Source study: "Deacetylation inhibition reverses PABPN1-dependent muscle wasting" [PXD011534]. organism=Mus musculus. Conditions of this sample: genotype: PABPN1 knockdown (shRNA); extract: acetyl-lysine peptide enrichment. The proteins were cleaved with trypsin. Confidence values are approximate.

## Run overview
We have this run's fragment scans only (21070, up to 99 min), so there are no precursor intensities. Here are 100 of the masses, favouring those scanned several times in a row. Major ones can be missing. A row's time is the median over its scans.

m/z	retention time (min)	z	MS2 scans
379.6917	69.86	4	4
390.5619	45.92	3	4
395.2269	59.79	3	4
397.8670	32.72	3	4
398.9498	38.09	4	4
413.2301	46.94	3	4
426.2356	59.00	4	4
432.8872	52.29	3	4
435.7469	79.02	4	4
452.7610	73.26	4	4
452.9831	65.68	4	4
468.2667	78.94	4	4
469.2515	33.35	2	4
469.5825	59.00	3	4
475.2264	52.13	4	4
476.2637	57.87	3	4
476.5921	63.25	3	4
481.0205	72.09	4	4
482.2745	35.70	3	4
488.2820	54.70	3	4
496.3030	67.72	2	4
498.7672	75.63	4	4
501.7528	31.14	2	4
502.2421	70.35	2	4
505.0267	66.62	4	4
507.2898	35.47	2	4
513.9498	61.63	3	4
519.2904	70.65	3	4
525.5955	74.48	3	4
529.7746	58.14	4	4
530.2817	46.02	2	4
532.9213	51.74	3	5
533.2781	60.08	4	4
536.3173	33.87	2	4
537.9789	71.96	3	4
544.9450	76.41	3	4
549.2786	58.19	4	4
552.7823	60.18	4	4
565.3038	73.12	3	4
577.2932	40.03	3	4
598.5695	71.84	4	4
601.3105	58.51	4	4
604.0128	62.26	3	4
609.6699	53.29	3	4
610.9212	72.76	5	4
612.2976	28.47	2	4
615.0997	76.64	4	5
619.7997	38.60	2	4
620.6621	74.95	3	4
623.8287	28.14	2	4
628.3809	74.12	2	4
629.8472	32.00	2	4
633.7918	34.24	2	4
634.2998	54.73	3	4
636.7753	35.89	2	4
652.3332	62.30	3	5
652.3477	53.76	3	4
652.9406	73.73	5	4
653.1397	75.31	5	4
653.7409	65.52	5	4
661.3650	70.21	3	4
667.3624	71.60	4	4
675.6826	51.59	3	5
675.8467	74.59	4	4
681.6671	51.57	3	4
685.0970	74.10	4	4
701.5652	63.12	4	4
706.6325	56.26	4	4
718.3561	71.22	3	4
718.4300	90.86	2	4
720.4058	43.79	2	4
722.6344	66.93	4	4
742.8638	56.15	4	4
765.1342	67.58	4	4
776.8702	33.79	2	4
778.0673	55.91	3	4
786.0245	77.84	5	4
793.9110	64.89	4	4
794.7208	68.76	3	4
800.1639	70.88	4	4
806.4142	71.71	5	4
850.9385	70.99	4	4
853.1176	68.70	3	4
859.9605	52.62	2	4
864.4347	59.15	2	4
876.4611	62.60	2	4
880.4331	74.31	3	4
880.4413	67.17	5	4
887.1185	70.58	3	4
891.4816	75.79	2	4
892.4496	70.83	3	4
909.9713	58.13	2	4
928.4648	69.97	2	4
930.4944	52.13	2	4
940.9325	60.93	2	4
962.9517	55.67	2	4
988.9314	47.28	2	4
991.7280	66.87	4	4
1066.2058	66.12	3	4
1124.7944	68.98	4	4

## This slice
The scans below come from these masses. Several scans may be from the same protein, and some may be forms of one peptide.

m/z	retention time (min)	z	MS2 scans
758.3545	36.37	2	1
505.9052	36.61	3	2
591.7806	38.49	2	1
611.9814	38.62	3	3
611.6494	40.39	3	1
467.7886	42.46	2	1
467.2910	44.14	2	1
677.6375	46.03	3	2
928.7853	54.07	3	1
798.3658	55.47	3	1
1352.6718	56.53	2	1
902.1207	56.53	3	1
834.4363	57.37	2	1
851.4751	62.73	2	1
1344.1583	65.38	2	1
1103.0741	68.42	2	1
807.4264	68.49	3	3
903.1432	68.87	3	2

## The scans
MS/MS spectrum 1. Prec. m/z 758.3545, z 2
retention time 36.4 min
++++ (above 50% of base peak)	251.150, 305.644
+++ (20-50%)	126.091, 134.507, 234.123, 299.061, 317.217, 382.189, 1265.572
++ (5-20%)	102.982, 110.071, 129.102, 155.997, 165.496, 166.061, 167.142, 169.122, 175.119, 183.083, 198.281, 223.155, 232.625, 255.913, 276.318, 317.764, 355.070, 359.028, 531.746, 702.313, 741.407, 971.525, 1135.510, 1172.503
Possible identities:
#1 IHMGNC[+57.0215]AENTAK[+42.0106]K 0.80
#2 IHMGNC[+57.0215]AENTAKK[+42.0106] 0.10
Annotated peaks (first sequence): {"y2": 317.22, "y11": 1265.57, "b2": 251.15, "b3": 382.19, "y1-H2O": 129.10, "a2": 223.16, "immonium H": 110.07, "immonium K(ac)-NH3": 126.09}

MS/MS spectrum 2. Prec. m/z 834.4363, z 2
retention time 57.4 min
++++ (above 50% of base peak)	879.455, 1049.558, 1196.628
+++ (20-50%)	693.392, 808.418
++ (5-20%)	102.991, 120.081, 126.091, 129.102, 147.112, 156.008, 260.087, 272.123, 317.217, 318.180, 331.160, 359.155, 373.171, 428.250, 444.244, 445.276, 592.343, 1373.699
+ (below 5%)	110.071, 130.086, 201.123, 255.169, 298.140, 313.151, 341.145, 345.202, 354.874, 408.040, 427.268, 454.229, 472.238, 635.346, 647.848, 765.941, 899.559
Possible identities:
#1 LSDGVFK[+42.0106]ADTFQGLK 0.99
Annotated peaks: {"y1": 147.11, "y3": 317.22, "y4": 445.28, "y5": 592.34, "y6": 693.39, "y7": 808.42, "y8": 879.46, "y9": 1049.56, "y10": 1196.63, "b2": 201.12, "b4": 373.17, "b5": 472.24, "y1-H2O": 129.10, "y1-NH3": 130.09, "y4-H2O": 427.27, "y4-NH3": 428.25, "b3-H2O": 298.14, "b5-H2O": 454.23, "a5": 444.24, "internal SDG": 260.09, "internal DGV": 272.12, "internal FK[+42.0106]": 318.18, "internal SDGV": 359.16, "immonium F": 120.08, "immonium K(ac)-NH3": 126.09}

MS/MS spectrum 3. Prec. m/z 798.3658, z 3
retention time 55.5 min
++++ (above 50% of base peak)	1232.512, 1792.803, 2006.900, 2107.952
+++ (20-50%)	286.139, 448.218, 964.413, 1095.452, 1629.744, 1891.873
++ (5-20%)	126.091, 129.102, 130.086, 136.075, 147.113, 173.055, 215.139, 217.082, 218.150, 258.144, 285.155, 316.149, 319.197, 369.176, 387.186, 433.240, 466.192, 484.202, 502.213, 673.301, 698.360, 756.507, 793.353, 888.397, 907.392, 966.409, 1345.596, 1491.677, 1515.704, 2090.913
Possible identities:
#1 DGLTDVYNK[+42.0106]IHMGNC[+57.0215]AENTAK 0.99
Annotated peaks: {"y1": 147.11, "y2": 218.15, "y3": 319.20, "y4": 433.24, "y7": 793.35, "y8": 907.39, "y9": 964.41, "y10": 1095.45, "y11": 1232.51, "y12": 1345.60, "y12²⁺": 673.30, "y13": 1515.70, "y14": 1629.74, "y15": 1792.80, "y16": 1891.87, "y17": 2006.90, "y18": 2107.95, "b2": 173.06, "b3": 286.14, "b4": 387.19, "b5": 502.21, "y1-H2O": 129.10, "y1-NH3": 130.09, "y15-NH3²⁺": 888.40, "y18-NH3": 2090.91, "b4-H2O": 369.18, "b5-H2O": 484.20, "a3": 258.14, "internal LT": 215.14, "internal TD": 217.08, "internal NK[+42.0106]": 285.16, "internal TDV": 316.15, "internal YNK[+42.0106]": 448.22, "immonium K(ac)-NH3": 126.09, "immonium Y": 136.08}

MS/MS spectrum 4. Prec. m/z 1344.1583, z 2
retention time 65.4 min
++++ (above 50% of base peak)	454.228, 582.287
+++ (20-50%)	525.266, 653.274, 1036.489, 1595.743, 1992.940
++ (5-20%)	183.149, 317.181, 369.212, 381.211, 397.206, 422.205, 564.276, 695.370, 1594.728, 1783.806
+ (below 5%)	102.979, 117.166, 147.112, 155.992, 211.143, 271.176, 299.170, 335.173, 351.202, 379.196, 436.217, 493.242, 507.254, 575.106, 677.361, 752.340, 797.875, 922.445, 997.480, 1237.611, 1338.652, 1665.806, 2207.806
Possible identities:
#1 [-17.0265]-QATLGAGLPISTPC[+57.0215]TTVNK[+42.0106]VC[+57.0215]ASGMK 0.99
Annotated peaks: {"y1": 147.11, "y3": 335.17, "y4": 422.21, "y5": 493.24, "y6": 653.27, "y7": 752.34, "y8": 922.45, "y9": 1036.49, "y14": 1594.73, "y14²⁺": 797.88, "y18": 1992.94, "b4": 397.21, "b5": 454.23, "b6": 525.27, "b7": 582.29, "b8": 695.37, "b4-H2O": 379.20, "b5-H2O": 436.22, "b6-H2O": 507.25, "b7-H2O": 564.28, "b8-H2O": 677.36, "a4": 369.21, "internal LP-CO": 183.15, "internal LP": 211.14, "internal LGAG": 299.17, "y14 M+1": 1595.74}

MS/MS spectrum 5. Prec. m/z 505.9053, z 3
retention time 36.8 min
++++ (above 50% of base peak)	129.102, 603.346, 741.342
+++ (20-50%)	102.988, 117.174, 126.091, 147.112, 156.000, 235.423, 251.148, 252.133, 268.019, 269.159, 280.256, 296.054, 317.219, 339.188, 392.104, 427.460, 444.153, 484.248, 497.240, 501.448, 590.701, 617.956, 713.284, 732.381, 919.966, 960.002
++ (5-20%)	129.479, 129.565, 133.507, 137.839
Possible identities:
#1 IHMGNC[+57.0215]AENTAK[+42.0106]K 0.98
Annotated peaks: {"y1": 147.11, "y2": 317.22, "y5": 603.35, "y6": 732.38, "b2": 251.15, "b6": 713.28, "y1-H2O": 129.10, "immonium K(ac)-NH3": 126.09}

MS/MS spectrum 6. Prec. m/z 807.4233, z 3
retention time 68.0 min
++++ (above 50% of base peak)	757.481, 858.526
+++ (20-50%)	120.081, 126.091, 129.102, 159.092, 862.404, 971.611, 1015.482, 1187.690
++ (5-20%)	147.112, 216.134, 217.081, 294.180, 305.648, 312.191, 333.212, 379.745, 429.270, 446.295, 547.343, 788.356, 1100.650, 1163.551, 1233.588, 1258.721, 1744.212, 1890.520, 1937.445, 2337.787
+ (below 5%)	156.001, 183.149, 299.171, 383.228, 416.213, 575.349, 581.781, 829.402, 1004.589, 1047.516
Possible identities:
#1 SKEAWDAGK[+42.0106]FASEITPITISVK 0.99
Annotated peaks: {"y1": 147.11, "y3": 333.21, "y4": 446.30, "y5": 547.34, "y7": 757.48, "y8": 858.53, "y9": 971.61, "y10": 1100.65, "y11": 1187.69, "y12": 1258.72, "b2": 216.13, "b4": 416.21, "b7": 788.36, "b9": 1015.48, "b10²⁺": 581.78, "b11": 1233.59, "y1-H2O": 129.10, "y4-NH3": 429.27, "internal SE": 217.08, "internal ITP-H2O": 294.18, "internal AGK[+42.0106]": 299.17, "internal ITP": 312.19, "immonium F": 120.08, "immonium K(ac)-NH3": 126.09, "immonium W": 159.09}

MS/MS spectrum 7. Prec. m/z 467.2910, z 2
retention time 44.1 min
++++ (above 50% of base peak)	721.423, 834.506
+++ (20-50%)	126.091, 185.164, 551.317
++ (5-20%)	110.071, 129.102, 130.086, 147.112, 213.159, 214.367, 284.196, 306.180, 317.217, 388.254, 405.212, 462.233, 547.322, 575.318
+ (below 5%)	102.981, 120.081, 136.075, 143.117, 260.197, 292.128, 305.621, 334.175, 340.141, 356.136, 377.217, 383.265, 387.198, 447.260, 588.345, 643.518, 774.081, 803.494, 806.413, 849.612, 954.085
Possible identities:
#1 VLK[+42.0106]YAGLK 0.99
Annotated peaks: {"y1": 147.11, "y2": 260.20, "y3": 317.22, "y4": 388.25, "y5": 551.32, "y6": 721.42, "y7": 834.51, "b2": 213.16, "b3": 383.27, "y1-H2O": 129.10, "y1-NH3": 130.09, "a2": 185.16, "internal LK[+42.0106]": 284.20, "internal YAG": 292.13, "internal K[+42.0106]Y-CO": 306.18, "internal K[+42.0106]Y": 334.18, "internal K[+42.0106]YA": 405.21, "internal LK[+42.0106]Y": 447.26, "internal K[+42.0106]YAG": 462.23, "immonium K(ac)-NH3": 126.09, "immonium Y": 136.08, "immonium K(ac)": 143.12}

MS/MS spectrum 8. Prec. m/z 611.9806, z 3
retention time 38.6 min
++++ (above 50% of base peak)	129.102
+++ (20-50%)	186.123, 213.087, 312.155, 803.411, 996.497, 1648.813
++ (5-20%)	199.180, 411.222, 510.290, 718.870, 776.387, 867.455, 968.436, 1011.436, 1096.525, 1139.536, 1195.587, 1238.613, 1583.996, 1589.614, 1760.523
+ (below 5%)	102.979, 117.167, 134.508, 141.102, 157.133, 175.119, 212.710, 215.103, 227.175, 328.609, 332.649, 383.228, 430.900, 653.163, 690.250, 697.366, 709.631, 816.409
Possible identities:
#1 GKPDVVVKEDEEYK[+43.0058]R 0.40
#2 GKPDVVVK[+43.0058]EDEEYKR 0.15
#3 GK[+43.0058]PDVVVKEDEEYKR 0.10
Annotated peaks (first sequence): {"y1": 175.12, "y7": 1011.44, "y8": 1139.54, "y9": 1238.61, "y11²⁺": 718.87, "y12²⁺": 776.39, "y13": 1648.81, "b2": 186.12, "internal PDV": 312.16, "internal PDVV": 411.22, "internal PDVVV": 510.29}

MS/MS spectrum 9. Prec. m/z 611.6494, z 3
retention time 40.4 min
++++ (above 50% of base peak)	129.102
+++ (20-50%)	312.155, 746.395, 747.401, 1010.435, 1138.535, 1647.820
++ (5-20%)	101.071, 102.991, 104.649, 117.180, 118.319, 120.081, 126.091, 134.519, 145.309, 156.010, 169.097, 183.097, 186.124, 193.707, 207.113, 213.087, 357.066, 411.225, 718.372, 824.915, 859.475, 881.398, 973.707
Possible identities:
#1 GKPDVVVKEDEEYK[+42.0106]R 0.90
Annotated peaks: {"y6": 881.40, "y7": 1010.44, "y8": 1138.54, "y11²⁺": 718.37, "y13": 1647.82, "b2": 186.12, "b2-NH3": 169.10, "internal PDV": 312.16, "internal PDVV": 411.23, "immonium K(ac)-NH3": 126.09}

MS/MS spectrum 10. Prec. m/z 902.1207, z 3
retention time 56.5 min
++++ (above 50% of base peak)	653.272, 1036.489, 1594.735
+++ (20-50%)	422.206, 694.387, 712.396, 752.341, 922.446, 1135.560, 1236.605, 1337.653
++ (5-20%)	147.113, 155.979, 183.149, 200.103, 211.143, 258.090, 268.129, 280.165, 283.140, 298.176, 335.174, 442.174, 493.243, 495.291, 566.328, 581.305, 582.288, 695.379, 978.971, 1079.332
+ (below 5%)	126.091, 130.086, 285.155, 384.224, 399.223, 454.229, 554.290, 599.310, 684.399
Relative to scan 4, the neutral mass is about 17.04 Da heavier. The peaks in common include scan 4's y3, y4, y5, y6, y7, y8, y9 and y14. Moved by the same mass: that scan's b7 to 599.31, b8 to 712.40.
Possible identities:
#1 QATLGAGLPISTPC[+57.0215]TTVNK[+42.0106]VC[+57.0215]ASGMK 0.99
Annotated peaks: {"y1": 147.11, "y3": 335.17, "y4": 422.21, "y5": 493.24, "y6": 653.27, "y7": 752.34, "y8": 922.45, "y9": 1036.49, "y10": 1135.56, "y11": 1236.61, "y12": 1337.65, "y14": 1594.74, "b2": 200.10, "b7": 599.31, "b8": 712.40, "y1-NH3": 130.09, "b3-H2O": 283.14, "b5-NH3": 454.23, "b7-H2O": 581.31, "b7-NH3": 582.29, "b8-H2O": 694.39, "a8": 684.40, "internal LP-CO": 183.15, "internal LP": 211.14, "internal PC[+57.0215]": 258.09, "internal PIS-H2O": 280.17, "internal NK[+42.0106]": 285.16, "internal PIS": 298.18, "internal VNK[+42.0106]": 384.22, "internal PIST": 399.22, "immonium K(ac)-NH3": 126.09}

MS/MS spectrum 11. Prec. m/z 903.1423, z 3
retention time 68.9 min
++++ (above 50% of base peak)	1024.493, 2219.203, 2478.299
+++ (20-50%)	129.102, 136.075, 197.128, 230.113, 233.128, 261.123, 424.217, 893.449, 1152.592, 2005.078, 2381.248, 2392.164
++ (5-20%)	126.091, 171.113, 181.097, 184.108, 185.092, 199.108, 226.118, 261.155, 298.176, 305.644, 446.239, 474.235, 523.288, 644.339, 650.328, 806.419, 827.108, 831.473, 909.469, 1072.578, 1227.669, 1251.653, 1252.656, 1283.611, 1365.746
Possible identities:
#1 GATPYGGVK[+42.0106]LEDLIVKDGLTDVYNK 0.90
Annotated peaks: {"y2": 261.16, "y3": 424.22, "y4": 523.29, "y8": 909.47, "y9": 1024.49, "y10": 1152.59, "y11": 1251.65, "y17": 2005.08, "y21": 2381.25, "y22": 2478.30, "b3": 230.11, "y1-H2O": 129.10, "y19-NH3²⁺": 1072.58, "internal GL": 171.11, "internal TP-H2O": 181.10, "internal TP": 199.11, "internal PY-CO": 233.13, "internal PY": 261.12, "internal PYGGV": 474.24, "internal PYGGVK[+42.0106]": 644.34, "immonium K(ac)-NH3": 126.09, "immonium Y": 136.08, "y11 M+1": 1252.66}

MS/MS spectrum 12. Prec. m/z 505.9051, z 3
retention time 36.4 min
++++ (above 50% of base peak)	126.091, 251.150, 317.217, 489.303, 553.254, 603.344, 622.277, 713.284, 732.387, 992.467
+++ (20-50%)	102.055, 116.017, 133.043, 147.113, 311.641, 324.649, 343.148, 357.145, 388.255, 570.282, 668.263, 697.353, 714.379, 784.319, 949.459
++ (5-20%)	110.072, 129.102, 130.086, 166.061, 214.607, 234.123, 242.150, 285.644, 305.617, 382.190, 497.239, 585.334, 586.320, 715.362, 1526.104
The same precursor as scan 5 and at about the same time. Shared peaks include scan 5's b2, b6, y1, y2, y5 and y6.
Possible identities:
#1 IHMGNC[+57.0215]AENTAK[+42.0106]K 0.99
Annotated peaks: {"y1": 147.11, "y2": 317.22, "y3": 388.26, "y4": 489.30, "y5": 603.34, "y6": 732.39, "b2": 251.15, "b3": 382.19, "b5": 553.25, "b6": 713.28, "b6²⁺": 357.15, "b7": 784.32, "y1-H2O": 129.10, "y1-NH3": 130.09, "y5-H2O": 585.33, "y5-NH3": 586.32, "y6-H2O": 714.38, "y6-NH3": 715.36, "internal AK[+42.0106]": 242.15, "immonium E": 102.06, "immonium H": 110.07, "immonium K(ac)-NH3": 126.09, "immonium C(cam)": 133.04}

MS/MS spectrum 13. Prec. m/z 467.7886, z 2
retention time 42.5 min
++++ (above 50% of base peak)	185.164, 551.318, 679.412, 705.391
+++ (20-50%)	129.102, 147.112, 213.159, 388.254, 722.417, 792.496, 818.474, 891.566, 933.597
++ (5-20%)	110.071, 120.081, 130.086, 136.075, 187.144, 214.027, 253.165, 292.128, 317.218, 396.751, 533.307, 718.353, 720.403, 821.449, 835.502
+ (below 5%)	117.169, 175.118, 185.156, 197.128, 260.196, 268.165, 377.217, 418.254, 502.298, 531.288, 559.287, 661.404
Relative to scan 7, this peptide measures about 1.00 Da heavier. Shared peaks include scan 7's b2, y1, y2, y3, y4 and y5. Shifted by that mass: that scan's y6 to 722.42, y7 to 835.50.
Possible identities:
#1 VLK[+43.0058]YAGLK 0.90
Annotated peaks: {"y1": 147.11, "y2": 260.20, "y3": 317.22, "y4": 388.25, "y5": 551.32, "y6": 722.42, "y7": 835.50, "y7²⁺": 418.25, "b2": 213.16, "y1-H2O": 129.10, "y1-NH3": 130.09, "y6-NH3": 705.39, "y7-NH3": 818.47, "a2": 185.16, "internal YAG": 292.13, "immonium Y": 136.08}

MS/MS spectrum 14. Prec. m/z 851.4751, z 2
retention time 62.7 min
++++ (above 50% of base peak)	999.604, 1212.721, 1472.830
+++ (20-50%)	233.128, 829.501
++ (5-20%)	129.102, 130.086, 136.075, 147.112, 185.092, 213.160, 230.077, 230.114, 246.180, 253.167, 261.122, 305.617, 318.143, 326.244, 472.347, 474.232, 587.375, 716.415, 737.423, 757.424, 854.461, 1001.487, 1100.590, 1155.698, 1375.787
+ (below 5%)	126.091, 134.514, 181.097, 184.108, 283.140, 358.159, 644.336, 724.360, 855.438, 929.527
Compared with scan 11, this peptide measures about 1005.47 Da lighter. Recurring here: that scan's b3. Shifted by that mass: scan 11's y11 to 246.18 (y2 here), y17 to 999.60 (y8 here), y21 to 1375.79 (y12 here), y22 to 1472.83 (y13 here).
Possible identities:
#1 GATPYGGVK[+42.0106]LEDLIVK 0.99
Annotated peaks: {"y1": 147.11, "y2": 246.18, "y4": 472.35, "y5": 587.38, "y6": 716.42, "y7": 829.50, "y8": 999.60, "y10": 1155.70, "y11": 1212.72, "y12": 1375.79, "y13": 1472.83, "b3": 230.11, "y1-H2O": 129.10, "y1-NH3": 130.09, "b9-H2O": 855.44, "internal IV": 213.16, "internal PY-CO": 233.13, "internal PY": 261.12, "internal PYG": 318.14, "internal LIV": 326.24, "internal LED": 358.16, "internal PYGGV": 474.23, "internal PYGGVK[+42.0106]": 644.34, "immonium K(ac)-NH3": 126.09, "immonium Y": 136.08}

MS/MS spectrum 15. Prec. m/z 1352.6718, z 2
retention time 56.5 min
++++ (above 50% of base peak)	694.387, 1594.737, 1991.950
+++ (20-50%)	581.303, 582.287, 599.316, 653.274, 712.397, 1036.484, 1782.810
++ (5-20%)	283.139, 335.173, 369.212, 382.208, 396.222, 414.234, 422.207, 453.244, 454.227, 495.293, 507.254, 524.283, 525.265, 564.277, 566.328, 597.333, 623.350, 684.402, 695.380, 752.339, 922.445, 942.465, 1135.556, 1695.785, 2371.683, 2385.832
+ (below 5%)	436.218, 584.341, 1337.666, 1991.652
The same neutral mass as scan 10, at another charge and at about the same time. The peaks in common include scan 10's y4, y6, y7, y8, y9, y10, y12 and y14.
Possible identities:
#1 QATLGAGLPISTPC[+57.0215]TTVNK[+42.0106]VC[+57.0215]ASGMK 0.99
Annotated peaks: {"y3": 335.17, "y4": 422.21, "y6": 653.27, "y7": 752.34, "y8": 922.45, "y9": 1036.48, "y10": 1135.56, "y12": 1337.67, "y14": 1594.74, "y15": 1695.79, "y16": 1782.81, "b4": 414.23, "b7": 599.32, "b8": 712.40, "b3-H2O": 283.14, "b4-H2O": 396.22, "b5-H2O": 453.24, "b5-NH3": 454.23, "b6-H2O": 524.28, "b6-NH3": 525.27, "b7-H2O": 581.30, "b7-NH3": 582.29, "b8-H2O": 694.39, "b8-NH3": 695.38, "a8": 684.40}

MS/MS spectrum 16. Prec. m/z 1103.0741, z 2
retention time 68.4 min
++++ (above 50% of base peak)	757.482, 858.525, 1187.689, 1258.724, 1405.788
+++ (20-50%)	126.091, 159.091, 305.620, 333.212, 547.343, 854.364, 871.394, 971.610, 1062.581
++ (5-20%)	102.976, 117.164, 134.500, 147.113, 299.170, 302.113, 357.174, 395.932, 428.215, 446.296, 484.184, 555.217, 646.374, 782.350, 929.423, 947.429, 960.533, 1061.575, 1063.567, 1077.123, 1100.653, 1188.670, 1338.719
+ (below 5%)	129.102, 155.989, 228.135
Against scan 6, this peptide measures about 215.11 Da lighter. Shared peaks include that scan's y4, y5, y7, y8, y9, y10, y11 and y12.
Possible identities:
#1 EAWDAGK[+42.0106]FASEITPITISVK 0.99
Annotated peaks: {"y1": 147.11, "y3": 333.21, "y4": 446.30, "y5": 547.34, "y7": 757.48, "y8": 858.53, "y9": 971.61, "y10": 1100.65, "y11": 1187.69, "y12": 1258.72, "y13": 1405.79, "b8": 947.43, "y1-H2O": 129.10, "b4-H2O": 484.18, "b5-H2O": 555.22, "b7-H2O": 782.35, "internal GK[+42.0106]": 228.14, "internal AGK[+42.0106]": 299.17, "internal WD": 302.11, "immonium K(ac)-NH3": 126.09, "immonium W": 159.09}

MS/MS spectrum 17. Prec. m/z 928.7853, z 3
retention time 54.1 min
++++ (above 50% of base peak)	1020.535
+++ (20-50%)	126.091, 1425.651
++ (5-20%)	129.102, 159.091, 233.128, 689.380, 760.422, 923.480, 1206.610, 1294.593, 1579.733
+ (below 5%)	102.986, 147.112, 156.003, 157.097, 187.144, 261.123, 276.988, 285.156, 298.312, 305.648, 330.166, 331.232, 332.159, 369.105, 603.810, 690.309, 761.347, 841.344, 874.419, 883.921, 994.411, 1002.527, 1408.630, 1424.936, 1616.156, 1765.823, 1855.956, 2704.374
Possible identities:
#1 GVEVTVGHEQEEGGK[+42.0106]WPYAGTAEAIK 0.90
Annotated peaks: {"y1": 147.11, "y3": 331.23, "y7": 689.38, "y8": 760.42, "y9": 923.48, "y10": 1020.54, "y11": 1206.61, "y11²⁺": 603.81, "b2": 157.10, "b12": 1294.59, "b14": 1408.63, "y10-H2O": 1002.53, "a2": 129.10, "internal PY-CO": 233.13, "internal PY": 261.12, "internal GGK[+42.0106]": 285.16, "internal EVT": 330.17, "internal PYA": 332.16, "immonium K(ac)-NH3": 126.09, "immonium W": 159.09}

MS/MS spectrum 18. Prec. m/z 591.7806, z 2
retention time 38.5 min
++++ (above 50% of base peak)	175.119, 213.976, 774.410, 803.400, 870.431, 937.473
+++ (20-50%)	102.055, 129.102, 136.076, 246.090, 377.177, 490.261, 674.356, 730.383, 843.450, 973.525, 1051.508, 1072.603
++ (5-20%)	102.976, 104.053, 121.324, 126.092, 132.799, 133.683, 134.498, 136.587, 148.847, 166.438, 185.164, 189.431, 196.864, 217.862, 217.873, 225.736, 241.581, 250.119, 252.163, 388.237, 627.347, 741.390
Possible identities:
#1 MNYNK[+42.0106]LSDR 0.99
Annotated peaks: {"y1": 175.12, "y3": 377.18, "y4": 490.26, "y6": 774.41, "y7": 937.47, "y8": 1051.51, "b2": 246.09, "immonium M": 104.05, "immonium K(ac)-NH3": 126.09, "immonium Y": 136.08}
Looks chimeric with: VRELENEVENEQKR, 3+, precursor 591.30. Ions: b5 627.35, y5 674.36, b6 741.39, y6 803.40, b7 870.43

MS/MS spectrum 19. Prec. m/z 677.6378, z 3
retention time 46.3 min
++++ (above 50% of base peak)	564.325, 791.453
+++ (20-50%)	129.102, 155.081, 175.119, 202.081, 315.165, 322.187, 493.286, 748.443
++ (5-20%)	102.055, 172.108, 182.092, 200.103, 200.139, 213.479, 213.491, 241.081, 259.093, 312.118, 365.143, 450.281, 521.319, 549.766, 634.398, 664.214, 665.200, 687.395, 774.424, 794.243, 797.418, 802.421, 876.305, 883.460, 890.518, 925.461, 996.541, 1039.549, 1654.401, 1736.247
Possible identities: no reliable match

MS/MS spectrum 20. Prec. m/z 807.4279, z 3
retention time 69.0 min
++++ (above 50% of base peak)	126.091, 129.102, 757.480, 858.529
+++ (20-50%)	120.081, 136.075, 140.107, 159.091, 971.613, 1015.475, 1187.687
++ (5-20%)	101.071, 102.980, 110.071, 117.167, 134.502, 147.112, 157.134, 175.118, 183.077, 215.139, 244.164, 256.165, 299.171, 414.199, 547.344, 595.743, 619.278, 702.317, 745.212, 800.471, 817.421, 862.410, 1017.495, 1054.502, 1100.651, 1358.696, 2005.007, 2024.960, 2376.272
Same precursor as scan 6. Shared peaks include that scan's b9, y1, y5, y7, y8, y9, y10 and y11.
Possible identities:
#1 SKEAWDAGK[+42.0106]FASEITPITISVK 0.85
Annotated peaks: {"y1": 147.11, "y5": 547.34, "y7": 757.48, "y8": 858.53, "y9": 971.61, "y10": 1100.65, "y11": 1187.69, "b9": 1015.48, "y1-H2O": 129.10, "y4-NH3²⁺": 215.14, "internal AGK[+42.0106]": 299.17, "internal DAGK[+42.0106]": 414.20, "immonium F": 120.08, "immonium K(ac)-NH3": 126.09, "immonium W": 159.09}

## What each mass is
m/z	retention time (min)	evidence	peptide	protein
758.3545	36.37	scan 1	IHMGNC[+57.0215]AENTAK[+42.0106]K (site uncertain)	Acat1
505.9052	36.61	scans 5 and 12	IHMGNC[+57.0215]AENTAK[+42.0106]K	Acat1
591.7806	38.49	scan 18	MNYNK[+42.0106]LSDR	Prelp
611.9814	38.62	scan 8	GKPDVVVKEDEEYK[+43.0058]R (only a guess)	Acat1, if the peptide is right
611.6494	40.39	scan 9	GKPDVVVKEDEEYK[+42.0106]R	Acat1
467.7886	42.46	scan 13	VLK[+43.0058]YAGLK	Acat1
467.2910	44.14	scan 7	VLK[+42.0106]YAGLK	Acat1
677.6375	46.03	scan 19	not assigned	-
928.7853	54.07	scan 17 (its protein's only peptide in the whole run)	GVEVTVGHEQEEGGK[+42.0106]WPYAGTAEAIK	Gatd3 (rests on one peptide)
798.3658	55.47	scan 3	DGLTDVYNK[+42.0106]IHMGNC[+57.0215]AENTAK	Acat1
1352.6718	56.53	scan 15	QATLGAGLPISTPC[+57.0215]TTVNK[+42.0106]VC[+57.0215]ASGMK	Acat1
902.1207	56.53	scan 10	QATLGAGLPISTPC[+57.0215]TTVNK[+42.0106]VC[+57.0215]ASGMK	Acat1
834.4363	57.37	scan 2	LSDGVFK[+42.0106]ADTFQGLK	Prelp
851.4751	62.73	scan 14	GATPYGGVK[+42.0106]LEDLIVK	Acat1
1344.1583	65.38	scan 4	[-17.0265]-QATLGAGLPISTPC[+57.0215]TTVNK[+42.0106]VC[+57.0215]ASGMK	Acat1
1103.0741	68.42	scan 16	EAWDAGK[+42.0106]FASEITPITISVK	Acat1
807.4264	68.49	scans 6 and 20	SKEAWDAGK[+42.0106]FASEITPITISVK	Acat1
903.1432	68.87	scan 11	GATPYGGVK[+42.0106]LEDLIVKDGLTDVYNK	Acat1

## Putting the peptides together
- Scans 1, 3, 4, 5, 6, 7, 9, 10, 11, 12, 13, 14, 15, 16 and 20: 9 peptides of Acetyl-CoA acetyltransferase, mitochondrial (Acat1, Q8QZT1). These scans cover residues 103-128, 163-200, 219-255 and 333-340 of its 424 residues. Scan 8 may belong here too.
- Scans 2 and 18: 2 peptides of Prolargin (Prelp, Q9JK53). These scans cover residues 203-217 and 269-277 of its 378 residues.